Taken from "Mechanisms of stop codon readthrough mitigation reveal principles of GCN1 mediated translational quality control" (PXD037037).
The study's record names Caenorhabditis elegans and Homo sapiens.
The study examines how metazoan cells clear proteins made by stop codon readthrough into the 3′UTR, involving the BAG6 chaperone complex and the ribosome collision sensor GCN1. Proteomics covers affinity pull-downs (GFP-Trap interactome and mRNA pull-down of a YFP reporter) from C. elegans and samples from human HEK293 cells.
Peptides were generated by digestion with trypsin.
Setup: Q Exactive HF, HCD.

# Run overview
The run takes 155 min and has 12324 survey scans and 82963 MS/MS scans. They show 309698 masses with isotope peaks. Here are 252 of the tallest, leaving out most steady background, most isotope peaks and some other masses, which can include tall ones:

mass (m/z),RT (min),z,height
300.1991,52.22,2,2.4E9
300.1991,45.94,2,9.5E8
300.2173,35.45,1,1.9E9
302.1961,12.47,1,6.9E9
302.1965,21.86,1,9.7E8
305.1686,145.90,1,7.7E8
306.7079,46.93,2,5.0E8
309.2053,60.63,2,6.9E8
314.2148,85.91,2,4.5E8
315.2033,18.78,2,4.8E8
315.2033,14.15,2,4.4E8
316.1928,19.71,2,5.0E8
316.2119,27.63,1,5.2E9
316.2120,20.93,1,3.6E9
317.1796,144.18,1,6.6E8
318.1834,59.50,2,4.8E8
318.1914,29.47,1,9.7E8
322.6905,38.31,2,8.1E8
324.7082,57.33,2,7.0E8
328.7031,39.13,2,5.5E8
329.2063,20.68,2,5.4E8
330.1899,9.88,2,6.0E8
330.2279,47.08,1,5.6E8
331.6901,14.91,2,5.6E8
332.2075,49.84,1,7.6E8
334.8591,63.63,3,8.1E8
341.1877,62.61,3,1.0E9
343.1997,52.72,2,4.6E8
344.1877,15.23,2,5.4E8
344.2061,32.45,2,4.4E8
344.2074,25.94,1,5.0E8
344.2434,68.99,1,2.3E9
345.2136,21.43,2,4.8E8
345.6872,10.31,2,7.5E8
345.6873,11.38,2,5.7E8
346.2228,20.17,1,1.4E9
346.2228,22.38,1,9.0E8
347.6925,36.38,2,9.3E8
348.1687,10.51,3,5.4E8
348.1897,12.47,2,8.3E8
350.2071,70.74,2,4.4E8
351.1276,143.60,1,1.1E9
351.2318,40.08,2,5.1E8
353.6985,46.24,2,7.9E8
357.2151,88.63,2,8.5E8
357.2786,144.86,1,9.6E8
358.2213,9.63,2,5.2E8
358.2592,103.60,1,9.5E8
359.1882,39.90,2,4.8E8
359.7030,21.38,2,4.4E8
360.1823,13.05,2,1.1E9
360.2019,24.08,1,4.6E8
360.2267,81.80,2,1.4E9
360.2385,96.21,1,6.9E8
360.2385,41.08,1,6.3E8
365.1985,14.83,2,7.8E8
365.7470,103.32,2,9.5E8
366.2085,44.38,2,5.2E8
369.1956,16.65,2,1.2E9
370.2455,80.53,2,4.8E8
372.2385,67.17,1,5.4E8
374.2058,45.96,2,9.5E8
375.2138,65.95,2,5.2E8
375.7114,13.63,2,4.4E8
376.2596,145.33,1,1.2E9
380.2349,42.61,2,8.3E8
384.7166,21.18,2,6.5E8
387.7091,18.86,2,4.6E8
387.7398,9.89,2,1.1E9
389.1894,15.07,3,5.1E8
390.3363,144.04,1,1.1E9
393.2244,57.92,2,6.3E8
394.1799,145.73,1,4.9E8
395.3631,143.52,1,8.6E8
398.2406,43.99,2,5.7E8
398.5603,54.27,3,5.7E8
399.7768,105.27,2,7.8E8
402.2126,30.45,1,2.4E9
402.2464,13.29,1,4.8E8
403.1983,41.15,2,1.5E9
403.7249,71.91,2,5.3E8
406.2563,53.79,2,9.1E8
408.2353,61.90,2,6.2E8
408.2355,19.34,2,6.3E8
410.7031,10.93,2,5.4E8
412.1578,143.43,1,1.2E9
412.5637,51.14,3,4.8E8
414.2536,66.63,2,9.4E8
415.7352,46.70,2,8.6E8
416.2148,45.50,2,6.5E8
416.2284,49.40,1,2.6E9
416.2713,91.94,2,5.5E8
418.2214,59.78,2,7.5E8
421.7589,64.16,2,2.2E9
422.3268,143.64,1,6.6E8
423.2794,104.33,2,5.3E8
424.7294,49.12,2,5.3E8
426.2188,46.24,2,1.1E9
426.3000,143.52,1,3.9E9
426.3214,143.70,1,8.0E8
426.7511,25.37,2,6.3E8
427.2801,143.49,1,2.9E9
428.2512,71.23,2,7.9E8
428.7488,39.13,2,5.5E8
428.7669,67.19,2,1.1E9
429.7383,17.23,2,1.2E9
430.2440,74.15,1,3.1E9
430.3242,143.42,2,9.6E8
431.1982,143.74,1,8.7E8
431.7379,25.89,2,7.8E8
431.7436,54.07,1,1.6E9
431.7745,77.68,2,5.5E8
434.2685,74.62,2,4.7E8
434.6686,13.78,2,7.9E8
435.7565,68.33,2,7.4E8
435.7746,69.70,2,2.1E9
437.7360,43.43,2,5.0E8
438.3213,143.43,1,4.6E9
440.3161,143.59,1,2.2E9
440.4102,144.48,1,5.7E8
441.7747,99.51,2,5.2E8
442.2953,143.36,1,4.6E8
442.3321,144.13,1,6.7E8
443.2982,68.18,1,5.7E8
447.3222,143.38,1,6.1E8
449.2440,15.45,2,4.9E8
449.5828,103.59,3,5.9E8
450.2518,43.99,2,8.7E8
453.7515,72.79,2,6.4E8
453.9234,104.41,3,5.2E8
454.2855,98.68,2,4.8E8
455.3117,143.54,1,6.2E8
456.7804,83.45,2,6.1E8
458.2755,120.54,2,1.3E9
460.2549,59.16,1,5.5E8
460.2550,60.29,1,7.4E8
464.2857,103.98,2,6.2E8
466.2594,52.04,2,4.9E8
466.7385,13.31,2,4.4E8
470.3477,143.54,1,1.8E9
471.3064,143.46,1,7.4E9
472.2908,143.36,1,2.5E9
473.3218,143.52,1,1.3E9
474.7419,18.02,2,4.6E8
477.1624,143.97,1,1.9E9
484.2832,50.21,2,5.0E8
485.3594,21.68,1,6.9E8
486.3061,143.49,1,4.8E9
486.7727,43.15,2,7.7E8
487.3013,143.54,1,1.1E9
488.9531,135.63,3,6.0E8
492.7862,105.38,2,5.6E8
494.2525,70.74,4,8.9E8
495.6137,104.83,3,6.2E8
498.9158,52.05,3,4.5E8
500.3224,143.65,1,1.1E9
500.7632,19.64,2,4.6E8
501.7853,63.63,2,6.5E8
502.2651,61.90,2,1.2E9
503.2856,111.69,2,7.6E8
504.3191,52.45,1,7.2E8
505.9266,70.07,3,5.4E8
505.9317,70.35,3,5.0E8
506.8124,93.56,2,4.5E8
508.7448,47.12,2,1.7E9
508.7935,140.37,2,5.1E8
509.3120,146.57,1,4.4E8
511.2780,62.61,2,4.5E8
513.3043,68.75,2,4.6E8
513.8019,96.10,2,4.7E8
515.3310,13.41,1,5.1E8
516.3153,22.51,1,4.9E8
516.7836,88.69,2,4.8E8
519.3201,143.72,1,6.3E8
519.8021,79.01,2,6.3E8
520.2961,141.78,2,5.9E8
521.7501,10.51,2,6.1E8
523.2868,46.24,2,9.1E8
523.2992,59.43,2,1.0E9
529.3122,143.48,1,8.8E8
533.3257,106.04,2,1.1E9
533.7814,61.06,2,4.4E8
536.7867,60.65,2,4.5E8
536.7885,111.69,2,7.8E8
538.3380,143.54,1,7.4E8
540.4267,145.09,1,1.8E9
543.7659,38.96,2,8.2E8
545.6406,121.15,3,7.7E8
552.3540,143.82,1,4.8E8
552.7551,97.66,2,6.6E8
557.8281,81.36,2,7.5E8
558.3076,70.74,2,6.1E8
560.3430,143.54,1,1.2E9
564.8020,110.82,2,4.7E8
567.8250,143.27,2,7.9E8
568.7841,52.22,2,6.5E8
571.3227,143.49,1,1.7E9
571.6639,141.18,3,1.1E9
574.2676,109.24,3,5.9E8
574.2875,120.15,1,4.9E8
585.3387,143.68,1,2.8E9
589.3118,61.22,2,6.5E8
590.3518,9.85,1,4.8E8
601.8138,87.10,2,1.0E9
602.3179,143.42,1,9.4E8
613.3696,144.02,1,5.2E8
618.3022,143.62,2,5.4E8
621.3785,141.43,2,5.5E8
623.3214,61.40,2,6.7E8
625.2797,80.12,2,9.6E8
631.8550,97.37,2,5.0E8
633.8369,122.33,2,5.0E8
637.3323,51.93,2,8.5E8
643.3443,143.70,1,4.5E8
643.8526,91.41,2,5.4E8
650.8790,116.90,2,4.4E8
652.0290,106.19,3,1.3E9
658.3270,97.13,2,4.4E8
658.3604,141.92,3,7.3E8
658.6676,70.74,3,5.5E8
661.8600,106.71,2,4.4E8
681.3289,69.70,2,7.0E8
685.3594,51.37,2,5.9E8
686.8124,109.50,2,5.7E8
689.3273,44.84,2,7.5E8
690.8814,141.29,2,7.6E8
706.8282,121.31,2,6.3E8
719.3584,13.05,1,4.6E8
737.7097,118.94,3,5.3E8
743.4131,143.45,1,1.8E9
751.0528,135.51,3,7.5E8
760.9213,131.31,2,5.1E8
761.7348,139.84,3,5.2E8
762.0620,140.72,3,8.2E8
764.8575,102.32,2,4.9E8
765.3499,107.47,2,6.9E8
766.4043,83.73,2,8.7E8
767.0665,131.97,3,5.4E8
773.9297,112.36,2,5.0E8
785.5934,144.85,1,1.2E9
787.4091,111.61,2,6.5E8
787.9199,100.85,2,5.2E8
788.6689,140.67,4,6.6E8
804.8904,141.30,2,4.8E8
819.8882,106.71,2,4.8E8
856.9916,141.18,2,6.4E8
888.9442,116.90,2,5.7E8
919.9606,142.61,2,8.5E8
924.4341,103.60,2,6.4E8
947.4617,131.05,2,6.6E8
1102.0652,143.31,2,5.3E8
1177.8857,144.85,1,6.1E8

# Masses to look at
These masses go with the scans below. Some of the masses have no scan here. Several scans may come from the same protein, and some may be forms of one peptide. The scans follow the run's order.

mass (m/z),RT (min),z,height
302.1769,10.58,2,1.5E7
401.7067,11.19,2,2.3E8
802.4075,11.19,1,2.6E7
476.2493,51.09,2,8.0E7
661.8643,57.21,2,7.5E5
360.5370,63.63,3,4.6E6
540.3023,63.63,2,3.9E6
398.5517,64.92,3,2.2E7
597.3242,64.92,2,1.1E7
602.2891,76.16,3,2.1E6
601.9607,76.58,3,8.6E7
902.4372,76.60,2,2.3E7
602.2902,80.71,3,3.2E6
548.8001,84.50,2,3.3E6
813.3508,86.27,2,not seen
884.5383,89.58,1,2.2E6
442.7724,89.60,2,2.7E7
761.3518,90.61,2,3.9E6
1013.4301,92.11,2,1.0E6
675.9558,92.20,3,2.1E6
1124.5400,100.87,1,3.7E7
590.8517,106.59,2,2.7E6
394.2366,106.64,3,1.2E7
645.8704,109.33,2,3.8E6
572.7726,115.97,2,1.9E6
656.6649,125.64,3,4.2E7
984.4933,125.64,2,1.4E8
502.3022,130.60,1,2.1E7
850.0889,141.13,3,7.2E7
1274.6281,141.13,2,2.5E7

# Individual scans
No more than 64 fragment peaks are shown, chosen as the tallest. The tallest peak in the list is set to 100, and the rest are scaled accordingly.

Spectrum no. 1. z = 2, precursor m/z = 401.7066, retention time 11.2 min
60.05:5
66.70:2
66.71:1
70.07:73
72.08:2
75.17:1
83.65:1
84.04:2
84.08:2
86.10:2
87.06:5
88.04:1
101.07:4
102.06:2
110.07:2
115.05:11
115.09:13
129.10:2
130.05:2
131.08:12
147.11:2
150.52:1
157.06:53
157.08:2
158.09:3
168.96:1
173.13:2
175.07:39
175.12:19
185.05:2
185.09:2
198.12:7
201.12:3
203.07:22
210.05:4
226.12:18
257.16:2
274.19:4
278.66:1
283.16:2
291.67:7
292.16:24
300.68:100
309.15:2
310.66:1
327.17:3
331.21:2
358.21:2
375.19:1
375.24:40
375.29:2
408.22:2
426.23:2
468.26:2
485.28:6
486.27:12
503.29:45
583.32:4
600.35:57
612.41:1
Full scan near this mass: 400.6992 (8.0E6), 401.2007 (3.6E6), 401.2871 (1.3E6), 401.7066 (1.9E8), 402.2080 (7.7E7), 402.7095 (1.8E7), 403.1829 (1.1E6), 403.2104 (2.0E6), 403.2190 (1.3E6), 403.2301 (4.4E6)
Candidate: SDPQTVR
ID confidence: 0.99
From: Ras-like GTP-binding protein rhoA (rho-1, Q22038)
Ion assignments:
| m/z | ion |
|---|---|
| 60.05 | a1+ |
| 70.07 | Imm-P |
| 72.08 | Imm-V |
| 84.04 | Imm-Q-NH3 |
| 88.04 | Imm-D |
| 101.07 | Imm-Q |
| 158.09 | y1-NH3+ |
| 173.13 | int. TV-CO |
| 175.07 | a2+ |
| 175.12 | y1+ |
| 185.05 | b2-H2O+ |
| 198.12 | int. PQ-CO |
| 201.12 | int. TV |
| 203.07 | b2+ |
| 226.12 | int. PQ |
| 257.16 | y2-NH3+ |
| 274.19 | y2+ |
| 291.67 | y5-H2O++ |
| 292.16 | y5-NH3++ |
| 300.68 | y5++ |
| 309.15 | int. PQT-H2O |
| 327.17 | int. PQT |
| 358.21 | y3-NH3+ |
| 375.24 | y3+ |
| 426.23 | int. PQTV |
| 485.28 | y4-H2O+ |
| 486.27 | y4-NH3+ |
| 503.29 | y4+ |
| 583.32 | y5-NH3+ |
| 600.35 | y5+ |

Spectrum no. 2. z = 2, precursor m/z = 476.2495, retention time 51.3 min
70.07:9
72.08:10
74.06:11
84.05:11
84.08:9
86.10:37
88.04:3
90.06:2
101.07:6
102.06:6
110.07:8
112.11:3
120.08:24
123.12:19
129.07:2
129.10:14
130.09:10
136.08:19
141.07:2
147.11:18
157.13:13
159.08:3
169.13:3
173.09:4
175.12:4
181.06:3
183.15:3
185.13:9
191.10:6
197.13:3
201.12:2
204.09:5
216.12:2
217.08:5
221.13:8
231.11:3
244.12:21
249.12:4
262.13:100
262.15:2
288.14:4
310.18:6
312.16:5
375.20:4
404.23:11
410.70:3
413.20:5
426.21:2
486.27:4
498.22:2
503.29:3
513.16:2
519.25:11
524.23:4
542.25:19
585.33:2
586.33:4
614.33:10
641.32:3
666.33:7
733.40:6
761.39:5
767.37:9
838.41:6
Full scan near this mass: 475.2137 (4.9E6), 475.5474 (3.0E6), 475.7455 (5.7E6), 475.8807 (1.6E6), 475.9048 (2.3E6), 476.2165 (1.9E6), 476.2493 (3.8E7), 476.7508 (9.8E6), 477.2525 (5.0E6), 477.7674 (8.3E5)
Candidate: IATFDATGR
ID confidence: 0.99
From: MTOR-associated protein MEAK7 (eak-7, Q21342)
Ion assignments:
| m/z | ion |
|---|---|
| 74.06 | Imm-T |
| 86.10 | Imm-L/I |
| 88.04 | Imm-D |
| 120.08 | Imm-F |
| 157.13 | a2+ |
| 175.12 | y1+ |
| 185.13 | b2+ |
| 404.23 | y4+ |
| 410.70 | y8-H2O++ |
| 519.25 | y5+ |
| 666.33 | y6+ |
| 767.37 | y7+ |
| 838.41 | y8+ |

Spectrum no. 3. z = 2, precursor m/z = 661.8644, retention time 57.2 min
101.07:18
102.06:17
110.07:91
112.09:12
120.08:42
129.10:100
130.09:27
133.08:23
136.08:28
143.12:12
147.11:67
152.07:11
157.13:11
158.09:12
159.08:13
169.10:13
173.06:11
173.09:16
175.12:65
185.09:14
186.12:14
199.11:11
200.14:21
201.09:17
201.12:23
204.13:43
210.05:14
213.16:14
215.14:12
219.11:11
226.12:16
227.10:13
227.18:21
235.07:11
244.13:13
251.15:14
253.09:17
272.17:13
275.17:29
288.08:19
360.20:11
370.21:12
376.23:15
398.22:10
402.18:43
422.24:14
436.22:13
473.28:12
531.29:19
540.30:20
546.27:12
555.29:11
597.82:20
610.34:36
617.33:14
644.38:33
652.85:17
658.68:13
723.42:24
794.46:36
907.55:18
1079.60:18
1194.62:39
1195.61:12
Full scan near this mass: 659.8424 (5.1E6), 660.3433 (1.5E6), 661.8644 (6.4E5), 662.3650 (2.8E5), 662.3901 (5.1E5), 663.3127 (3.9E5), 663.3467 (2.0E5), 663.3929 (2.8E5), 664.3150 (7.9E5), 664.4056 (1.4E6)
Candidate: KN(deam)GDIALHLNAR
ID confidence: 0.99
From: 32 kDa GBP (lec-2, Q20684)
Ion assignments:
| m/z | ion |
|---|---|
| 110.07 | Imm-H |
| 112.09 | Imm-R-NH3 |
| 158.09 | y1-NH3+ |
| 175.12 | y1+ |
| 226.12 | b2-H2O+ |
| 227.10 | b2-NH3+ |
| 244.13 | b2+ |
| 288.08 | int. N(deam)GD |
| 360.20 | y3+ |
| 473.28 | y4+ |
| 531.29 | y10-H2O++ |
| 540.30 | y10++ |
| 597.82 | y11++ |
| 610.34 | y5+ |
| 652.85 | p-H2O++ |
| 723.42 | y6+ |
| 794.46 | y7+ |
| 907.55 | y8+ |
| 1079.60 | y10+ |
| 1194.62 | y11+ |

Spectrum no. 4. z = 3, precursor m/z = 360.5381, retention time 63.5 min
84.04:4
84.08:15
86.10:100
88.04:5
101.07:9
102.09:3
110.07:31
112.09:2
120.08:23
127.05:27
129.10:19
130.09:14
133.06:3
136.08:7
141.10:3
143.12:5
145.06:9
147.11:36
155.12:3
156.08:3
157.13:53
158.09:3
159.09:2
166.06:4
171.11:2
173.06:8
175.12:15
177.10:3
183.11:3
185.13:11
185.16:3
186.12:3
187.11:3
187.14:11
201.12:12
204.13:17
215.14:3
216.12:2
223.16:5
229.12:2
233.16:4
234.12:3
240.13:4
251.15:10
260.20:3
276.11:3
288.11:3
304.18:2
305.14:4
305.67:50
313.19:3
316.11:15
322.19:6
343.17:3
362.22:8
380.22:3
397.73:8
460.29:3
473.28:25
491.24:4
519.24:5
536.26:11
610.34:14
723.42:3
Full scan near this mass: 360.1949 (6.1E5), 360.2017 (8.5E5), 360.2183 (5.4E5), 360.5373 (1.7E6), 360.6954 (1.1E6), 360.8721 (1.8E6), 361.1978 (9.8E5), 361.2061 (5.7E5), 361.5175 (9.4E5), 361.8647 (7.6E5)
Against scan 3, this peptide measures about 243.12 Da lighter. Recurring here: scan 3's y1+, y4+, y5+ and y6+.
Candidate: GDIALHLNAR
ID confidence: 0.99
From: 32 kDa GBP (lec-2, Q20684)
Ion assignments:
| m/z | ion |
|---|---|
| 86.10 | Imm-L/I |
| 88.04 | Imm-D |
| 110.07 | Imm-H |
| 112.09 | Imm-R-NH3 |
| 145.06 | a2+ |
| 157.13 | int. IA-CO |
| 158.09 | y1-NH3+ |
| 173.06 | b2+ |
| 175.12 | y1+ |
| 185.13 | int. IA |
| 201.12 | int. DI-CO |
| 223.16 | int. LH-CO |
| 229.12 | int. DI |
| 251.15 | int. LH |
| 305.67 | y5++ |
| 322.19 | int. ALH |
| 343.17 | y3-NH3+ |
| 362.22 | y6++ |
| 397.73 | y7++ |
| 473.28 | y4+ |
| 610.34 | y5+ |
| 723.42 | y6+ |

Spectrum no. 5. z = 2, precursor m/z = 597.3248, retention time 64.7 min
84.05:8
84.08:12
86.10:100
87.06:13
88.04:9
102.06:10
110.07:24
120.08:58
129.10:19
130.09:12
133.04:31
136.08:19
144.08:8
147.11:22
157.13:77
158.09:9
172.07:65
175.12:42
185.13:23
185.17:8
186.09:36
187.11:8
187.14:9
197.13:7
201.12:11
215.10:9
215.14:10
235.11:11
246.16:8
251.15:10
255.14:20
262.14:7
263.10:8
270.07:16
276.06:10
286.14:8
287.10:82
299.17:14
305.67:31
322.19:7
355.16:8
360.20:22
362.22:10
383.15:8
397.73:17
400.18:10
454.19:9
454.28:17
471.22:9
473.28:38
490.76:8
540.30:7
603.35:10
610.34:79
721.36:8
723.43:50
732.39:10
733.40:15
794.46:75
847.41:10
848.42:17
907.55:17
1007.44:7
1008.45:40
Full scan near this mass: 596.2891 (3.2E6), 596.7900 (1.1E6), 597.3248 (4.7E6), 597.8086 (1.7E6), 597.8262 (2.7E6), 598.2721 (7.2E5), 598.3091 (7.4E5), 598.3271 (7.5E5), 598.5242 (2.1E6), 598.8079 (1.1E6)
Compared with scan 4, this peptide measures about 114.04 Da heavier. The peaks in common include that scan's y1+, y4+, y5+, y5++, y6+, y6++ and y7++. Moved by the same mass: scan 4's b2+ to 287.10 (b3+ here).
Candidate: NGDIALHLNAR
ID confidence: 0.99
From: 32 kDa GBP (lec-2, Q20684)
Ion assignments:
| m/z | ion |
|---|---|
| 86.10 | Imm-L/I |
| 87.06 | a1+ |
| 88.04 | Imm-D |
| 110.07 | Imm-H |
| 144.08 | a2+ |
| 157.13 | int. IA-CO |
| 158.09 | y1-NH3+ |
| 172.07 | b2+ |
| 175.12 | y1+ |
| 185.13 | int. IA |
| 186.09 | int. NA |
| 246.16 | y2+ |
| 251.15 | int. LH |
| 270.07 | b3-NH3+ |
| 286.14 | int. GDI |
| 287.10 | b3+ |
| 299.17 | int. LNA |
| 305.67 | y5++ |
| 322.19 | int. ALH |
| 360.20 | y3+ |
| 362.22 | y6++ |
| 383.15 | b4-NH3+ |
| 397.73 | y7++ |
| 400.18 | b4+ |
| 454.19 | b5-NH3+ |
| 454.28 | y8++ |
| 471.22 | b5+ |
| 473.28 | y4+ |
| 540.30 | y10++ |
| 610.34 | y5+ |
| 721.36 | b7+ |
| 723.43 | y6+ |
| 794.46 | y7+ |
| 907.55 | y8+ |

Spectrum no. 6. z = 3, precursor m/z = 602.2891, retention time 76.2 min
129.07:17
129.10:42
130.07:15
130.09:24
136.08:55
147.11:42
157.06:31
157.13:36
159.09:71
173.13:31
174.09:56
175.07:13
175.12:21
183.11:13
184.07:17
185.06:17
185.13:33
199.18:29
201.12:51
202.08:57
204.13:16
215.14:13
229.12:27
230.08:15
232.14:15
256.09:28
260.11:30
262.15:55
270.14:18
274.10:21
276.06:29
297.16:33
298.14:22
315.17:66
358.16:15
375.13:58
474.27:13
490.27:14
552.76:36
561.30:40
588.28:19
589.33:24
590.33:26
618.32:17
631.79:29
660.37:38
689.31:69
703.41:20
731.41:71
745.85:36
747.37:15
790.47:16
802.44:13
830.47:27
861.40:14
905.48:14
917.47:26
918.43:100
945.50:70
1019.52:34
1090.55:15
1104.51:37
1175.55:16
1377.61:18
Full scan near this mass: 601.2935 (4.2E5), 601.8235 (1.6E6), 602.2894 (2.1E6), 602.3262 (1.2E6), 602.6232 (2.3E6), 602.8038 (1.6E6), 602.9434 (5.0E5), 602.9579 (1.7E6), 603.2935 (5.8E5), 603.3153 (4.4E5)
Candidate: NSLIN(deam)SAWGNEEREGK
ID confidence: 0.99
From: 32 kDa GBP (lec-2, Q20684)
Ion assignments:
| m/z | ion |
|---|---|
| 129.10 | y1-H2O+ |
| 130.09 | y1-NH3+ |
| 147.11 | y1+ |
| 159.09 | Imm-W |
| 173.13 | int. SL-CO |
| 174.09 | a2+ |
| 183.11 | int. SL-H2O |
| 184.07 | b2-H2O+ |
| 185.06 | b2-NH3+ |
| 201.12 | int. SL |
| 202.08 | b2+ |
| 204.13 | y2+ |
| 229.12 | int. IN(deam) |
| 256.09 | int. N(deam)SA-H2O |
| 274.10 | int. N(deam)SA |
| 297.16 | b3-H2O+ |
| 298.14 | b3-NH3+ |
| 315.17 | b3+ |
| 552.76 | y9++ |
| 588.28 | y10++ |
| 618.32 | y5+ |
| 631.79 | y11++ |
| 689.31 | y12++ |
| 745.85 | y13++ |
| 747.37 | y6+ |
| 861.40 | y7+ |
| 918.43 | y8+ |
| 1104.51 | y9+ |
| 1175.55 | y10+ |
| 1377.61 | y12+ |

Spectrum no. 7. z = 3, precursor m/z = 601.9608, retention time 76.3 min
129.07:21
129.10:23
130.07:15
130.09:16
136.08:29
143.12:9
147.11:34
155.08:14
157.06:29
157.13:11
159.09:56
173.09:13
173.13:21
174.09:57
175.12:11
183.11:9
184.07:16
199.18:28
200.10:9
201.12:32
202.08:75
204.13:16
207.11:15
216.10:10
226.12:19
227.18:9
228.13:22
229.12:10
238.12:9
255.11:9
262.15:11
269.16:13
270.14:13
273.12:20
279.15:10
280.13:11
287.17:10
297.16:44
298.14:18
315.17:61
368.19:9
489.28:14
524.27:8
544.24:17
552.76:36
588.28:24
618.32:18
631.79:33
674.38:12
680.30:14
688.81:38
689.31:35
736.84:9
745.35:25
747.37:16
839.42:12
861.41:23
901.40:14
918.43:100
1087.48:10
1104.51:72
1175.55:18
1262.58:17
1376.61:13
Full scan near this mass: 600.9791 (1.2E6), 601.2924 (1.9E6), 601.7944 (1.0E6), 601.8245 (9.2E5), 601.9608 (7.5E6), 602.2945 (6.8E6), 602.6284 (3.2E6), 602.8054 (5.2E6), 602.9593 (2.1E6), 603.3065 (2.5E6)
Relative to scan 6, the neutral mass is about 0.98 Da lighter. Shared peaks include that scan's y6+, y7+, y8+, y9+, y9++, y10+, y10++ and y11++. Shifted by that mass, divided by the ion's charge: scan 6's y12++ to 688.81, y13++ to 745.35.
Candidate: NSLINSAWGNEEREGK
ID confidence: 0.99
From: 32 kDa GBP (lec-2, Q20684)
Ion assignments:
| m/z | ion |
|---|---|
| 129.10 | y1-H2O+ |
| 130.09 | y1-NH3+ |
| 147.11 | y1+ |
| 159.09 | Imm-W |
| 173.13 | int. SL-CO |
| 174.09 | a2+ |
| 183.11 | int. SL-H2O |
| 184.07 | b2-H2O+ |
| 199.18 | int. LI-CO |
| 201.12 | int. SL |
| 202.08 | b2+ |
| 204.13 | y2+ |
| 227.18 | int. LI |
| 228.13 | int. IN |
| 255.11 | int. NSA-H2O |
| 273.12 | int. NSA |
| 287.17 | a3+ |
| 297.16 | b3-H2O+ |
| 298.14 | b3-NH3+ |
| 315.17 | b3+ |
| 489.28 | y4+ |
| 544.24 | y9-NH3++ |
| 552.76 | y9++ |
| 588.28 | y10++ |
| 618.32 | y5+ |
| 631.79 | y11++ |
| 680.30 | y12-NH3++ |
| 688.81 | y12++ |
| 736.84 | y13-NH3++ |
| 745.35 | y13++ |
| 747.37 | y6+ |
| 861.41 | y7+ |
| 901.40 | y8-NH3+ |
| 918.43 | y8+ |
| 1087.48 | y9-NH3+ |
| 1104.51 | y9+ |
| 1175.55 | y10+ |
| 1262.58 | y11+ |

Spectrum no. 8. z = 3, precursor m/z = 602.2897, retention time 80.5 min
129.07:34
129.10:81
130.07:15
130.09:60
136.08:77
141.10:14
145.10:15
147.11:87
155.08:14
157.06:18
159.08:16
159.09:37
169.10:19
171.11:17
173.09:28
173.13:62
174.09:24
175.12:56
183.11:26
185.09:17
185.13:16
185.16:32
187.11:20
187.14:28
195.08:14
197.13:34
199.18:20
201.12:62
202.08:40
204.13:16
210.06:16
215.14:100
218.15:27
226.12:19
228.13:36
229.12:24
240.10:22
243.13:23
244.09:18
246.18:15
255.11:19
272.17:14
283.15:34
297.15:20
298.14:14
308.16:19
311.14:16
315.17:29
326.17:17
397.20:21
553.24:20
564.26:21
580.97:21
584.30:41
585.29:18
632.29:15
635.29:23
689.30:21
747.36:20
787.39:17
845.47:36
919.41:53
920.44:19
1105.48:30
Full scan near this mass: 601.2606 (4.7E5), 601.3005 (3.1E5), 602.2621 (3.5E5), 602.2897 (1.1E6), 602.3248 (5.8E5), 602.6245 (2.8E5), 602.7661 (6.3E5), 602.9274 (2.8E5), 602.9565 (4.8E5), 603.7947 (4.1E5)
The same precursor as scan 6, but 4 min later. A modification may sit on another residue here, which would move the fragments between the two sites. The peaks in common include scan 6's b2+, b3+, y1+, y2+, y6+ and y12++.
Candidate: NSLINSAWGN(deam)EEREGK
ID confidence: 0.98
From: 32 kDa GBP (lec-2, Q20684)
Ion assignments:
| m/z | ion |
|---|---|
| 129.10 | y1-H2O+ |
| 130.09 | y1-NH3+ |
| 147.11 | y1+ |
| 159.09 | Imm-W |
| 174.09 | a2+ |
| 187.11 | y2-NH3+ |
| 202.08 | b2+ |
| 204.13 | y2+ |
| 297.15 | b3-H2O+ |
| 298.14 | b3-NH3+ |
| 315.17 | b3+ |
| 632.29 | y11++ |
| 689.30 | y12++ |
| 747.36 | y6+ |
| 919.41 | y8+ |
| 1105.48 | y9+ |

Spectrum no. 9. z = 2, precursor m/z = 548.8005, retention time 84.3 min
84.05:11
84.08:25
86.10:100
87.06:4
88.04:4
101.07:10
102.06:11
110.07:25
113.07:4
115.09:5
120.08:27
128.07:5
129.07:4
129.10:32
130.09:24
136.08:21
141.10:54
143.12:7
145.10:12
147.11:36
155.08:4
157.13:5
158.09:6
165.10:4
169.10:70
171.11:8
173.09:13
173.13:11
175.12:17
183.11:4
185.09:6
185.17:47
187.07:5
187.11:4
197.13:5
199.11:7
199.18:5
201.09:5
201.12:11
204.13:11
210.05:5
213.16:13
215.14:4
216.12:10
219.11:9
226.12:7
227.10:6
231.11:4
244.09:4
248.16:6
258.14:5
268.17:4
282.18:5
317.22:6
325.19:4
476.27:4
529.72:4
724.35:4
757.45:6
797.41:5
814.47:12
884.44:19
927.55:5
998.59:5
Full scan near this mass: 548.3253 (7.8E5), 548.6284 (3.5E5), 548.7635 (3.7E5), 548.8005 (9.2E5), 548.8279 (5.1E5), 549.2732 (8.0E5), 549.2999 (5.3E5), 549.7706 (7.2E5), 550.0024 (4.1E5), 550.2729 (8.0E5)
Candidate: VLSSSFSLEK
ID confidence: 0.70
From: Ig-like domain-containing protein (mrps-27, G5ECC9), if the peptide is right
Ion assignments:
| m/z | ion |
|---|---|
| 84.05 | Imm-E-H2O |
| 84.08 | Imm-K-NH3 |
| 86.10 | Imm-L/I |
| 102.06 | Imm-E |
| 120.08 | Imm-F |
| 129.10 | y1-H2O+ |
| 130.09 | y1-NH3+ |
| 147.11 | y1+ |
| 185.17 | a2+ |
| 213.16 | b2+ |
| 258.14 | y2-H2O+ |
| 282.18 | b3-H2O+ |
| 476.27 | y4+ |
| 797.41 | y7+ |
| 884.44 | y8+ |

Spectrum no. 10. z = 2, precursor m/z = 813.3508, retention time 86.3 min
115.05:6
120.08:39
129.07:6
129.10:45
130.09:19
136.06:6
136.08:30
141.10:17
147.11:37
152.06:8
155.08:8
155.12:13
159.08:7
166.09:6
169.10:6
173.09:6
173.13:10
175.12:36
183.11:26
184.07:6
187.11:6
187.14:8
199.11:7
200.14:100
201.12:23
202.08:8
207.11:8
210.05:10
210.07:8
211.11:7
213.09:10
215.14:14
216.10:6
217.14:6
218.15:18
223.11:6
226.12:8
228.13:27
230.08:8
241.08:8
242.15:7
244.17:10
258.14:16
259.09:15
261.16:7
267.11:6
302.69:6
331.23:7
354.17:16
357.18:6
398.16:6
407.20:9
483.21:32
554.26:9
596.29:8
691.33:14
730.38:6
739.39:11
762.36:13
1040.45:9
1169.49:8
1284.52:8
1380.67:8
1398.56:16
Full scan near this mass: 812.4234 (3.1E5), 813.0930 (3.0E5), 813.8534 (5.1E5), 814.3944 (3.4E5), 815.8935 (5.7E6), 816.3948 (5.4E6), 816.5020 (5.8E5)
Candidate: NINDEDYAHFMEK
ID confidence: 0.99
From: MTOR-associated protein MEAK7 (eak-7, Q21342)
Ion assignments:
| m/z | ion |
|---|---|
| 120.08 | Imm-F |
| 129.10 | y1-H2O+ |
| 130.09 | y1-NH3+ |
| 136.08 | Imm-Y |
| 147.11 | y1+ |
| 200.14 | a2+ |
| 202.08 | int. ND-CO |
| 211.11 | b2-NH3+ |
| 228.13 | b2+ |
| 230.08 | int. ND |
| 258.14 | y2-H2O+ |
| 407.20 | y3+ |
| 554.26 | y4+ |
| 691.33 | y5+ |
| 762.36 | y6+ |
| 1040.45 | y8+ |
| 1169.49 | y9+ |
| 1284.52 | y10+ |
| 1398.56 | y11+ |

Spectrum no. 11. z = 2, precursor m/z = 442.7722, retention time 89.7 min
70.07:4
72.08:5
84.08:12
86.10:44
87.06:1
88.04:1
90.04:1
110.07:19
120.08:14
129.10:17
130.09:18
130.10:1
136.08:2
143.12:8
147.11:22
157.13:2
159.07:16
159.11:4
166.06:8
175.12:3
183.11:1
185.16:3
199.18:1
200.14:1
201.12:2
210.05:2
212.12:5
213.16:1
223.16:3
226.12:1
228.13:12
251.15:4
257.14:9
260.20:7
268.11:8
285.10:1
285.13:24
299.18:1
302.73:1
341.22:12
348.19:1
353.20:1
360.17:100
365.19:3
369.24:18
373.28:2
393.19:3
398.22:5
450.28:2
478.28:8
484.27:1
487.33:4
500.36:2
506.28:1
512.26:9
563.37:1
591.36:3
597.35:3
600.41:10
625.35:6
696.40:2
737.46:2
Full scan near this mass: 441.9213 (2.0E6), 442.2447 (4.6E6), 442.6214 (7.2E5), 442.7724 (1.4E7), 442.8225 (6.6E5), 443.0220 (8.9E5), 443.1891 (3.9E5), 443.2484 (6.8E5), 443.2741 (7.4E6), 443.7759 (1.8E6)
Candidate: FHINLLK
ID confidence: 0.98
From: 32 kDa GBP (lec-2, Q20684)
Ion assignments:
| m/z | ion |
|---|---|
| 84.08 | Imm-K-NH3 |
| 86.10 | Imm-L/I |
| 87.06 | Imm-N |
| 110.07 | Imm-H |
| 120.08 | Imm-F |
| 129.10 | y1-H2O+ |
| 130.09 | y1-NH3+ |
| 130.10 | y1-H2O+ isotope |
| 147.11 | y1+ |
| 200.14 | int. IN-CO |
| 223.16 | int. HI-CO |
| 228.13 | int. IN |
| 251.15 | int. HI |
| 257.14 | a2+ |
| 260.20 | y2+ |
| 285.13 | b2+ |
| 341.22 | int. INL |
| 365.19 | int. HIN |
| 369.24 | y6++ |
| 373.28 | y3+ |
| 398.22 | b3+ |
| 478.28 | int. HINL |
| 484.27 | a4+ |
| 487.33 | y4+ |
| 512.26 | b4+ |
| 597.35 | a5+ |
| 600.41 | y5+ |
| 625.35 | b5+ |

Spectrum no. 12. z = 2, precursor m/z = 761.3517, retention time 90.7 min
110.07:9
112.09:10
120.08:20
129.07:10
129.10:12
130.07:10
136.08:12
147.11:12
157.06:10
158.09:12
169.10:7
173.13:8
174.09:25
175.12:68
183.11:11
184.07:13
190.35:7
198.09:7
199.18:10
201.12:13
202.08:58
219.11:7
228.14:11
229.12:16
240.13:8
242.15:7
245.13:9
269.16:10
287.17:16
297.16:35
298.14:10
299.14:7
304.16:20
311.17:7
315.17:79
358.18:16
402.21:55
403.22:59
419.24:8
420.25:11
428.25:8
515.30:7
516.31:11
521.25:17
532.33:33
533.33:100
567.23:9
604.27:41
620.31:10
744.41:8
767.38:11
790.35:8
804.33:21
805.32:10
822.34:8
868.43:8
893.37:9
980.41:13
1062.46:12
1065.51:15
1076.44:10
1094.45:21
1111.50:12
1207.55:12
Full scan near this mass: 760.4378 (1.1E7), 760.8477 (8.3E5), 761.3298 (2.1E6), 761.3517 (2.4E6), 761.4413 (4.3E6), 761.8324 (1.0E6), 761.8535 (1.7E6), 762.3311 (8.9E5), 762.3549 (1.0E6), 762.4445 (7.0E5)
Against scan 7, this peptide measures about 282.17 Da lighter. The peaks in common include that scan's b2+ and b3+. Moved by the same mass: that scan's y9+ to 822.34 (y6+ here), y10+ to 893.37 (y7+ here), y11+ to 980.41 (y8+ here).
Candidate: NSLINSAW(diox)GNEER
ID confidence: 0.90
From: 32 kDa GBP (lec-2, Q20684)
Ion assignments:
| m/z | ion |
|---|---|
| 112.09 | Imm-R-NH3 |
| 158.09 | y1-NH3+ |
| 173.13 | int. SL-CO |
| 174.09 | a2+ |
| 175.12 | y1+ |
| 183.11 | int. SL-H2O |
| 184.07 | b2-H2O+ |
| 201.12 | int. SL |
| 202.08 | b2+ |
| 228.14 | int. IN |
| 287.17 | a3+ |
| 297.16 | b3-H2O+ |
| 298.14 | b3-NH3+ |
| 304.16 | y2+ |
| 315.17 | b3+ |
| 428.25 | b4+ |
| 604.27 | y5+ |
| 804.33 | y6-H2O+ |
| 805.32 | y6-NH3+ |
| 822.34 | y6+ |
| 893.37 | y7+ |
| 980.41 | y8+ |
| 1076.44 | y9-H2O+ |
| 1094.45 | y9+ |
| 1207.55 | y10+ |

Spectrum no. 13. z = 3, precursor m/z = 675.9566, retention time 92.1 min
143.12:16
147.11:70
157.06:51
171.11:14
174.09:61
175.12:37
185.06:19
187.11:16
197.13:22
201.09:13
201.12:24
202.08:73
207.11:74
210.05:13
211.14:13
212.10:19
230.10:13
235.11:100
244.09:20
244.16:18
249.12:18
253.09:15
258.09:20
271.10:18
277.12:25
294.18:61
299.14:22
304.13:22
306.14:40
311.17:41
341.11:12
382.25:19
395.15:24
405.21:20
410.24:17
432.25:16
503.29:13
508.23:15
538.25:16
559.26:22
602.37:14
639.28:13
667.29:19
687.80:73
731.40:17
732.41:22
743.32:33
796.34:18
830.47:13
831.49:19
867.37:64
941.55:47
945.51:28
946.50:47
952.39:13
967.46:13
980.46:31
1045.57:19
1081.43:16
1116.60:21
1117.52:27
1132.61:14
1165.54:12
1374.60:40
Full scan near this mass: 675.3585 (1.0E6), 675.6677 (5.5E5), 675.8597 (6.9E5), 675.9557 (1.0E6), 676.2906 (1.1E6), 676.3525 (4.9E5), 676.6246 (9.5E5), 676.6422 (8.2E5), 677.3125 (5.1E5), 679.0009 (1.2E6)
Candidate: NSSSFEPC(cam)HIAEEDEFK
ID confidence: 0.99
From: MTOR-associated protein MEAK7 (eak-7, Q21342)
Ion assignments:
| m/z | ion |
|---|---|
| 147.11 | y1+ |
| 174.09 | a2+ |
| 185.06 | b2-NH3+ |
| 202.08 | b2+ |
| 271.10 | b3-H2O+ |
| 294.18 | y2+ |
| 395.15 | int. PC(cam)H |
| 405.21 | y3-H2O+ |
| 508.23 | int. PC(cam)HI |
| 538.25 | y4+ |
| 559.26 | y9++ |
| 639.28 | y10++ |
| 667.29 | y5+ |
| 687.80 | y11++ |
| 743.32 | y12-H2O++ |
| 796.34 | y6+ |
| 867.37 | y7+ |
| 980.46 | y8+ |
| 1117.52 | y9+ |
| 1374.60 | y11+ |

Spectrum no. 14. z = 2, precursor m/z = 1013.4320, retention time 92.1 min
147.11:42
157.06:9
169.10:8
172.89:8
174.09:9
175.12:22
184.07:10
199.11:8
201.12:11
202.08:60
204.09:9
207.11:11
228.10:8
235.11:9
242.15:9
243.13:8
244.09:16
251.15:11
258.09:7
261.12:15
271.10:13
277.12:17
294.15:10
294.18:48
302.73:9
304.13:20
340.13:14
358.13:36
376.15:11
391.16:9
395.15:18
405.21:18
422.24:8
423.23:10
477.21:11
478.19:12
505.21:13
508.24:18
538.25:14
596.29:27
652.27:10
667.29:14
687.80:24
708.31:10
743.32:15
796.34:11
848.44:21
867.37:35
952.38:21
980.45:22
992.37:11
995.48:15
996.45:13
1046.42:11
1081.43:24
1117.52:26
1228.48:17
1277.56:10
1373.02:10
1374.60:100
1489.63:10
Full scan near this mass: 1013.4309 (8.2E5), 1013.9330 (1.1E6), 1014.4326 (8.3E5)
Same neutral mass as scan 13, in a different charge state and at about the same time. The peaks in common include that scan's y4+, y5+, y6+, y7+, y8+, y9+, y11+ and y11++.
Candidate: NSSSFEPC(cam)HIAEEDEFK
ID confidence: 0.99
From: MTOR-associated protein MEAK7 (eak-7, Q21342)
Ion assignments:
| m/z | ion |
|---|---|
| 147.11 | y1+ |
| 174.09 | a2+ |
| 184.07 | b2-H2O+ |
| 202.08 | b2+ |
| 207.11 | int. SF-CO |
| 235.11 | int. SF |
| 251.15 | int. HI |
| 258.09 | int. PC(cam) |
| 261.12 | a3+ |
| 271.10 | b3-H2O+ |
| 277.12 | int. FE |
| 294.18 | y2+ |
| 358.13 | b4-H2O+ |
| 376.15 | b4+ |
| 395.15 | int. PC(cam)H |
| 405.21 | y3-H2O+ |
| 423.23 | y3+ |
| 505.21 | b5-H2O+ |
| 508.24 | int. PC(cam)HI |
| 538.25 | y4+ |
| 652.27 | b6+ |
| 667.29 | y5+ |
| 687.80 | y11++ |
| 708.31 | int. PC(cam)HIAE |
| 743.32 | y12-H2O++ |
| 796.34 | y6+ |
| 867.37 | y7+ |
| 980.45 | y8+ |
| 1046.42 | b9+ |
| 1117.52 | y9+ |
| 1277.56 | y10+ |
| 1374.60 | y11+ |

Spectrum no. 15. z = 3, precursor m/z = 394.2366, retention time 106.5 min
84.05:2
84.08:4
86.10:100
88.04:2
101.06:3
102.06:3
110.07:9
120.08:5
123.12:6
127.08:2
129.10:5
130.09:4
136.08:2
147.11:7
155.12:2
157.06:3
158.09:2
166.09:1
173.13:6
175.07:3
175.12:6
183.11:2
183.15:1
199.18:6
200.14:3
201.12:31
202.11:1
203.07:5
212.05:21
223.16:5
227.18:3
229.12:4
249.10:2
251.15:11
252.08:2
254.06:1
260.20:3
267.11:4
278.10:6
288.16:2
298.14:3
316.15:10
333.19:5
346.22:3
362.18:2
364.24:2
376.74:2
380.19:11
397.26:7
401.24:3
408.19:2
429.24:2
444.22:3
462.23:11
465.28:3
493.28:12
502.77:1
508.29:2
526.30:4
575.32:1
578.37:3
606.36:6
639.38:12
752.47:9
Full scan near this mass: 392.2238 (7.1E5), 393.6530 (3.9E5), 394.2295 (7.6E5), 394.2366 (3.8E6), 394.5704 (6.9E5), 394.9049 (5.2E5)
Candidate: LSDIILEHLK
ID confidence: 0.99
From: Ig-like domain-containing protein (mrps-27, G5ECC9)
Ion assignments:
| m/z | ion |
|---|---|
| 84.05 | Imm-E-H2O |
| 84.08 | Imm-K-NH3 |
| 86.10 | Imm-L/I |
| 88.04 | Imm-D |
| 102.06 | Imm-E |
| 110.07 | Imm-H |
| 129.10 | y1-H2O+ |
| 130.09 | y1-NH3+ |
| 147.11 | y1+ |
| 173.13 | a2+ |
| 175.07 | int. SD-CO |
| 183.11 | b2-H2O+ |
| 199.18 | int. II-CO |
| 201.12 | b2+ |
| 203.07 | int. SD |
| 227.18 | int. II |
| 229.12 | int. DI |
| 249.10 | int. EH-H2O |
| 260.20 | y2+ |
| 267.11 | int. EH |
| 288.16 | a3+ |
| 298.14 | b3-H2O+ |
| 316.15 | b3+ |
| 362.18 | int. LEH-H2O |
| 376.74 | y6++ |
| 380.19 | int. LEH |
| 397.26 | y3+ |
| 401.24 | a4+ |
| 429.24 | b4+ |
| 508.29 | y4-H2O+ |
| 526.30 | y4+ |
| 639.38 | y5+ |
| 752.47 | y6+ |
Probable second peptide in the scan: HLLELIESAR, charge 3, m/z 394.23; its peaks: y1+ 175.12, b2+ 251.15, y3+ 333.19, b3+ 364.24, y4+ 462.23, b4+ 493.28, y5+ 575.32, b5+ 606.36

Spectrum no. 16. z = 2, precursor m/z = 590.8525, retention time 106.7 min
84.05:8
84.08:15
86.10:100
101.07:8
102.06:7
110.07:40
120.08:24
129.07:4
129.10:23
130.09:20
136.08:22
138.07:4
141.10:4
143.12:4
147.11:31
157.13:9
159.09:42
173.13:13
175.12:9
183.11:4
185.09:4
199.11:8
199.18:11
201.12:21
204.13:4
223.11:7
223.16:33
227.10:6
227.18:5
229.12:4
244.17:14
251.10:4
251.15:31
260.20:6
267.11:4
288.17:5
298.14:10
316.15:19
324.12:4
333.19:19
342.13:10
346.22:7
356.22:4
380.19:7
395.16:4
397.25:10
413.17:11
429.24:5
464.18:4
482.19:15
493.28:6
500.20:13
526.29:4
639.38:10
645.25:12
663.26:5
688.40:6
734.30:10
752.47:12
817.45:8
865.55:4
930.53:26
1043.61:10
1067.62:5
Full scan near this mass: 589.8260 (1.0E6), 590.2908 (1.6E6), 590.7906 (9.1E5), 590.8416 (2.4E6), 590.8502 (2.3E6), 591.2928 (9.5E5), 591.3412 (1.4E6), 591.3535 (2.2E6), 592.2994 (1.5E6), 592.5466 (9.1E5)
Same neutral mass as scan 15, in a different charge state and at about the same time. Shared peaks include scan 15's b3+, b4+, y1+, y2+, y3+, y4+, y5+ and y6+.
Candidate: LSDIILEHLK
ID confidence: 0.99
From: Ig-like domain-containing protein (mrps-27, G5ECC9)
Ion assignments:
| m/z | ion |
|---|---|
| 84.05 | Imm-E-H2O |
| 84.08 | Imm-K-NH3 |
| 86.10 | Imm-L/I |
| 102.06 | Imm-E |
| 110.07 | Imm-H |
| 129.10 | y1-H2O+ |
| 130.09 | y1-NH3+ |
| 147.11 | y1+ |
| 173.13 | a2+ |
| 183.11 | b2-H2O+ |
| 201.12 | b2+ |
| 260.20 | y2+ |
| 298.14 | b3-H2O+ |
| 316.15 | b3+ |
| 356.22 | int. ILE |
| 380.19 | int. LEH |
| 397.25 | y3+ |
| 429.24 | b4+ |
| 493.28 | int. ILEH |
| 526.29 | y4+ |
| 639.38 | y5+ |
| 752.47 | y6+ |
| 865.55 | y7+ |
| 1067.62 | y9+ |

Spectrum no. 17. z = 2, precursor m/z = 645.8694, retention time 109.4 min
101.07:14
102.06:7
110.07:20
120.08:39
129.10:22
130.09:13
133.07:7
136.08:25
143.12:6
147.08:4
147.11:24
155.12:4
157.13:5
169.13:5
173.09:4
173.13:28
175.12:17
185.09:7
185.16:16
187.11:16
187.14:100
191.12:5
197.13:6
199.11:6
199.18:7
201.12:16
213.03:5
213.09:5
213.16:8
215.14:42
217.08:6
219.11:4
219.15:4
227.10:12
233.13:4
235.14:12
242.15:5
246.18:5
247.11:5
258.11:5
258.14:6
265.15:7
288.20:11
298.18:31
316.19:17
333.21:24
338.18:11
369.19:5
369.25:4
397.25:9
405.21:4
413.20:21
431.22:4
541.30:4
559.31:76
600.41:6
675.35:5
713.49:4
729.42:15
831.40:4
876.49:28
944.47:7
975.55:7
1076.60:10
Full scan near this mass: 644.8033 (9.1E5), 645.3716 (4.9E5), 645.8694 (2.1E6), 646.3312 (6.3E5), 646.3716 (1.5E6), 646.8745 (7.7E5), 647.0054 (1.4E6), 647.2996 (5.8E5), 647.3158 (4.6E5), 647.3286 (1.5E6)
Candidate: TLTVFGIPEK(cm)K
ID confidence: 0.75
From: 32 kDa GBP (lec-2, Q20684), if the peptide is right
Ion assignments:
| m/z | ion |
|---|---|
| 102.06 | Imm-E |
| 120.08 | Imm-F |
| 129.10 | y1-H2O+ |
| 130.09 | y1-NH3+ |
| 147.11 | y1+ |
| 173.13 | int. TV-CO |
| 187.14 | a2+ |
| 197.13 | b2-H2O+ |
| 199.11 | int. PE-CO |
| 201.12 | int. TV |
| 215.14 | b2+ |
| 227.10 | int. PE |
| 298.18 | b3-H2O+ |
| 316.19 | b3+ |
| 333.21 | y2+ |
| 397.25 | b4-H2O+ |
| 405.21 | int. TVFG |
| 413.20 | int. PEK(cm) |
| 541.30 | y4-H2O+ |
| 559.31 | y4+ |
| 729.42 | y6+ |
| 876.49 | y7+ |
| 975.55 | y8+ |
| 1076.60 | y9+ |

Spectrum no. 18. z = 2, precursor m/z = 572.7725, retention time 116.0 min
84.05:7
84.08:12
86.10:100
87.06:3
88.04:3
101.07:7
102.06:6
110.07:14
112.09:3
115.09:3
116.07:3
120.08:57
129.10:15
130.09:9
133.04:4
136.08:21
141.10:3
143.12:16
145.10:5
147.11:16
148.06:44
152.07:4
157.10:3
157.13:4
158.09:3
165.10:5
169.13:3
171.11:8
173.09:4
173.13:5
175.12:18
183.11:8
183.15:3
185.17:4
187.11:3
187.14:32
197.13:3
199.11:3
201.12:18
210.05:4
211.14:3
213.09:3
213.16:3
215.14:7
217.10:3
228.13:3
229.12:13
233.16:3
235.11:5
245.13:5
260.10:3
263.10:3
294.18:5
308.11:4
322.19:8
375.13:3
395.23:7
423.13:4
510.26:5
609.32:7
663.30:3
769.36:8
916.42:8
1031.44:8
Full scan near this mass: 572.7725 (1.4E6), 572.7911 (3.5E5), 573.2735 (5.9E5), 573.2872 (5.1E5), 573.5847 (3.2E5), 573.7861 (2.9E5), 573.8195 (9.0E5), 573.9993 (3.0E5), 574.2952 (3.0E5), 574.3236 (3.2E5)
Candidate: IDFC(cam)VDTFK
ID confidence: 0.99
From: Peptidase M20 dimerisation domain-containing protein (CELE_Y71H2AM.11, Q9BL46)
Ion assignments:
| m/z | ion |
|---|---|
| 84.08 | Imm-K-NH3 |
| 86.10 | Imm-L/I |
| 88.04 | Imm-D |
| 120.08 | Imm-F |
| 129.10 | y1-H2O+ |
| 130.09 | y1-NH3+ |
| 133.04 | Imm-C(cam) |
| 147.11 | y1+ |
| 201.12 | a2+ |
| 229.12 | b2+ |
| 235.11 | int. DF-CO |
| 260.10 | int. C(cam)V |
| 263.10 | int. DF |
| 294.18 | y2+ |
| 308.11 | int. FC(cam) |
| 375.13 | int. C(cam)VD |
| 395.23 | y3+ |
| 423.13 | int. DFC(cam) |
| 510.26 | y4+ |
| 609.32 | y5+ |
| 769.36 | y6+ |
| 916.42 | y7+ |
| 1031.44 | y8+ |

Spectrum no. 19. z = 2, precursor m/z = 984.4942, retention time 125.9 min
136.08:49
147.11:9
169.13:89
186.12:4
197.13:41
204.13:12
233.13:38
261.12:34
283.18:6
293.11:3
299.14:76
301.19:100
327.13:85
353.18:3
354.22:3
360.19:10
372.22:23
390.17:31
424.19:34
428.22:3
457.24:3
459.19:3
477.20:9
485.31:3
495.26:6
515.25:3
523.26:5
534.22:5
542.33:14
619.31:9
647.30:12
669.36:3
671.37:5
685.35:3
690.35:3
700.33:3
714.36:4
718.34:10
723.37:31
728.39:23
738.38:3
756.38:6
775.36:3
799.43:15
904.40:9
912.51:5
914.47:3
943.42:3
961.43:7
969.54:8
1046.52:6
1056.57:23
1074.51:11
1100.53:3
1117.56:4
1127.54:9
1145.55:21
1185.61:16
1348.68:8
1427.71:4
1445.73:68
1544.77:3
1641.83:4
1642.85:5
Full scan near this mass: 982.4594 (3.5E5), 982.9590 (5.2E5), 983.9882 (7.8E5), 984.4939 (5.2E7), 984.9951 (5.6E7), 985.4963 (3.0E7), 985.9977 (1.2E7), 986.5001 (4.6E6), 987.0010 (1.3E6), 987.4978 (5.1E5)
Candidate: YYPVPYESGLAGEGLAPGK
ID confidence: 0.99
From: 32 kDa GBP (lec-2, Q20684)
Ion assignments:
| m/z | ion |
|---|---|
| 136.08 | Imm-Y |
| 147.11 | y1+ |
| 169.13 | int. PV-CO |
| 186.12 | y2-H2O+ |
| 197.13 | int. PV |
| 204.13 | y2+ |
| 233.13 | int. YP-CO |
| 261.12 | int. YP |
| 283.18 | y3-H2O+ |
| 293.11 | int. YE |
| 299.14 | a2+ |
| 301.19 | y3+ |
| 327.13 | b2+ |
| 360.19 | int. YPV |
| 372.22 | y4+ |
| 390.17 | int. PYE |
| 424.19 | b3+ |
| 457.24 | int. YPVP |
| 477.20 | int. PYES |
| 485.31 | y5+ |
| 495.26 | a4+ |
| 523.26 | b4+ |
| 534.22 | int. PYESG |
| 542.33 | y6+ |
| 647.30 | int. PYESGL |
| 671.37 | y7+ |
| 714.36 | y15-H2O++ |
| 723.37 | y15++ |
| 728.39 | y8+ |
| 799.43 | y9+ |
| 912.51 | y10+ |
| 969.54 | y11+ |
| 1056.57 | y12+ |
| 1185.61 | y13+ |
| 1348.68 | y14+ |
| 1427.71 | y15-H2O+ |
| 1445.73 | y15+ |

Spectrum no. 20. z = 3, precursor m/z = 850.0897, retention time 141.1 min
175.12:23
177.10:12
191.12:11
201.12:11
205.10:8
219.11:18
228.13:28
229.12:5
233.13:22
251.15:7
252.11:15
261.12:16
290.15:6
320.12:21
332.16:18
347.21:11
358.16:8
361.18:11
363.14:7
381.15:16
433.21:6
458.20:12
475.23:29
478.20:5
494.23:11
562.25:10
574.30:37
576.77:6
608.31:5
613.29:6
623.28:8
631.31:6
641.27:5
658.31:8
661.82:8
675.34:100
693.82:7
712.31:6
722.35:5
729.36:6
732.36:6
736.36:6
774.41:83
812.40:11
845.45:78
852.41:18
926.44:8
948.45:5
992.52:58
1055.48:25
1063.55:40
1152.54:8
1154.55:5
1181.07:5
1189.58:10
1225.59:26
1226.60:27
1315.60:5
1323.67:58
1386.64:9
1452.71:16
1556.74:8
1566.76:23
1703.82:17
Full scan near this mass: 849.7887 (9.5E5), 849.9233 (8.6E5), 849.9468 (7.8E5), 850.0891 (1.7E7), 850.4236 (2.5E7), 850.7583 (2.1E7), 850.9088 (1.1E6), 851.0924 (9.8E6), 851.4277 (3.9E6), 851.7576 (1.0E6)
Candidate: AVGFDLEIHNEPYAFAVTVNGER
ID confidence: 0.99
From: 32 kDa GBP (lec-2, Q20684)
Ion assignments:
| m/z | ion |
|---|---|
| 175.12 | y1+ |
| 177.10 | int. GF-CO |
| 191.12 | int. AF-CO |
| 201.12 | int. VT |
| 205.10 | int. GF |
| 219.11 | int. AF |
| 228.13 | b3+ |
| 229.12 | int. DL |
| 233.13 | int. PY-CO |
| 251.15 | int. IH |
| 252.11 | int. HN |
| 261.12 | int. PY |
| 290.15 | int. AFA |
| 320.12 | int. GFD |
| 332.16 | int. PYA |
| 358.16 | int. DLE |
| 361.18 | y3+ |
| 363.14 | int. HNE-H2O |
| 381.15 | int. HNE |
| 433.21 | int. GFDL |
| 458.20 | y4-NH3+ |
| 475.23 | y4+ |
| 478.20 | int. HNEP |
| 494.23 | int. EIHN |
| 574.30 | y5+ |
| 613.29 | b11++ |
| 658.31 | y6-NH3+ |
| 661.82 | b12++ |
| 675.34 | y6+ |
| 732.36 | b7+ |
| 774.41 | y7+ |
| 845.45 | b8+ |
| 852.41 | b15++ |
| 992.52 | y9+ |
| 1063.55 | y10+ |
| 1181.07 | y21-NH3++ |
| 1189.58 | y21++ |
| 1225.59 | b11+ |
| 1323.67 | y12+ |
| 1452.71 | y13+ |
| 1556.74 | b14+ |
| 1566.76 | y14+ |
| 1703.82 | b15+ |

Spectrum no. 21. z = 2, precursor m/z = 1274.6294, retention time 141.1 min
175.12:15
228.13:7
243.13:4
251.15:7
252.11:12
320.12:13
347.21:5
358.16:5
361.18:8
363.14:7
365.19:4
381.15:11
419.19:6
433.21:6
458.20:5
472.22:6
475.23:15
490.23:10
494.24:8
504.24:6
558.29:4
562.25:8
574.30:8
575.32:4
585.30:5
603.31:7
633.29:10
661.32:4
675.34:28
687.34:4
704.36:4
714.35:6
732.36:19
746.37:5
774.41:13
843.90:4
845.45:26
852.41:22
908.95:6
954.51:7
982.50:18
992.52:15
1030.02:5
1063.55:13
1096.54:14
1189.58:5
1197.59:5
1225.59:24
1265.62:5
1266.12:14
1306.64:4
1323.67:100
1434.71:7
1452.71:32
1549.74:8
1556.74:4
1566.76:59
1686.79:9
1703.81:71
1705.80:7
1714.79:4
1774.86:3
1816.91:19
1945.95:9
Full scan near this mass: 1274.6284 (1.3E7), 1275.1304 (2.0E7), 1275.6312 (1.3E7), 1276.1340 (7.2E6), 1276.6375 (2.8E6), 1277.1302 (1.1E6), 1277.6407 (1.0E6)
The same neutral mass as scan 20, in a different charge state and at about the same time. Recurring here: scan 20's y6+, y7+, y9+, y10+, y12+, y13+, y14+ and y21++.
Candidate: AVGFDLEIHNEPYAFAVTVNGER
ID confidence: 0.99
From: 32 kDa GBP (lec-2, Q20684)
Ion assignments:
| m/z | ion |
|---|---|
| 175.12 | y1+ |
| 228.13 | b3+ |
| 243.13 | int. LE |
| 251.15 | int. IH |
| 252.11 | int. HN |
| 320.12 | int. GFD |
| 358.16 | int. DLE |
| 361.18 | y3+ |
| 363.14 | int. HNE-H2O |
| 365.19 | int. IHN |
| 381.15 | int. HNE |
| 419.19 | int. VGFD |
| 433.21 | int. GFDL |
| 458.20 | y4-NH3+ |
| 472.22 | b5-H2O+ |
| 475.23 | y4+ |
| 490.23 | b5+ |
| 494.24 | int. EIHN |
| 575.32 | a6+ |
| 603.31 | b6+ |
| 675.34 | y6+ |
| 704.36 | a7+ |
| 714.35 | b7-H2O+ |
| 732.36 | b7+ |
| 774.41 | y7+ |
| 843.90 | b15-NH3++ |
| 845.45 | b8+ |
| 852.41 | b15++ |
| 908.95 | y16++ |
| 954.51 | a9+ |
| 982.50 | b9+ |
| 992.52 | y9+ |
| 1030.02 | y18++ |
| 1063.55 | y10+ |
| 1096.54 | b10+ |
| 1189.58 | y21++ |
| 1197.59 | a11+ |
| 1225.59 | b11+ |
| 1265.62 | p-H2O++ |
| 1266.12 | p-NH3++ |
| 1306.64 | y12-NH3+ |
| 1323.67 | y12+ |
| 1434.71 | y13-H2O+ |
| 1452.71 | y13+ |
| 1549.74 | y14-NH3+ |
| 1556.74 | b14+ |
| 1566.76 | y14+ |
| 1686.79 | b15-NH3+ |
| 1703.81 | b15+ |
| 1816.91 | y16+ |
| 1945.95 | y17+ |

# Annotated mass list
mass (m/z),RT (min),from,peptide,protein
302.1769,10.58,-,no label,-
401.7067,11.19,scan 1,SDPQTVR,rho-1
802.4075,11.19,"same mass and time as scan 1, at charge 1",SDPQTVR,rho-1
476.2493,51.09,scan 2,IATFDATGR,eak-7
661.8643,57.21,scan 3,KN(deam)GDIALHLNAR,lec-2
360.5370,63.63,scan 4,GDIALHLNAR,lec-2
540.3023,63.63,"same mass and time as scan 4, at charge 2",GDIALHLNAR,lec-2
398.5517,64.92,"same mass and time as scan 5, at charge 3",NGDIALHLNAR,lec-2
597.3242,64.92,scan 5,NGDIALHLNAR,lec-2
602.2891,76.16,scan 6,NSLIN(deam)SAWGNEEREGK,lec-2
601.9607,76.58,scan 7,NSLINSAWGNEEREGK,lec-2
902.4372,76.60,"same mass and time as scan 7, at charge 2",NSLINSAWGNEEREGK,lec-2
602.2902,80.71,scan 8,NSLINSAWGN(deam)EEREGK,lec-2
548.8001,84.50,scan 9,VLSSSFSLEK (uncertain),"mrps-27, if the peptide is right"
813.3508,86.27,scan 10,NINDEDYAHFMEK,eak-7
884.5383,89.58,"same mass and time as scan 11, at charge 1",FHINLLK,lec-2
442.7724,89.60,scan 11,FHINLLK,lec-2
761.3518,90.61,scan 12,NSLINSAW(diox)GNEER,lec-2
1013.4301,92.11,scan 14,NSSSFEPC(cam)HIAEEDEFK,eak-7
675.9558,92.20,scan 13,NSSSFEPC(cam)HIAEEDEFK,eak-7
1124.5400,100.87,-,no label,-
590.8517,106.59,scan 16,LSDIILEHLK,mrps-27
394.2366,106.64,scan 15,LSDIILEHLK,mrps-27
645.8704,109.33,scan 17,TLTVFGIPEK(cm)K (uncertain),"lec-2, if the peptide is right"
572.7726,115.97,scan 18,IDFC(cam)VDTFK,Peptidase M20 dimerisation domain-containing protein (Q9BL46)
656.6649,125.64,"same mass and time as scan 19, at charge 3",YYPVPYESGLAGEGLAPGK,lec-2
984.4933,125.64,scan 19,YYPVPYESGLAGEGLAPGK,lec-2
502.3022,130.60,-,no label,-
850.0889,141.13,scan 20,AVGFDLEIHNEPYAFAVTVNGER,lec-2
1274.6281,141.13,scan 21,AVGFDLEIHNEPYAFAVTVNGER,lec-2

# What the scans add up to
- Scans 2, 10, 13 and 14: 3 peptides of MTOR-associated protein MEAK7 (eak-7, Q21342). These scans cover residues 13-25, 267-275 and 318-334 of its 399 residues.
- Scans 3, 4, 5, 6, 7, 8, 11, 12, 19, 20 and 21: 8 peptides of 32 kDa GBP (lec-2, Q20684). These scans cover residues 1112-1130, 1145-1163, 1172-1187 and 1193-1215 of its 1245 residues. Scan 17 may belong here too.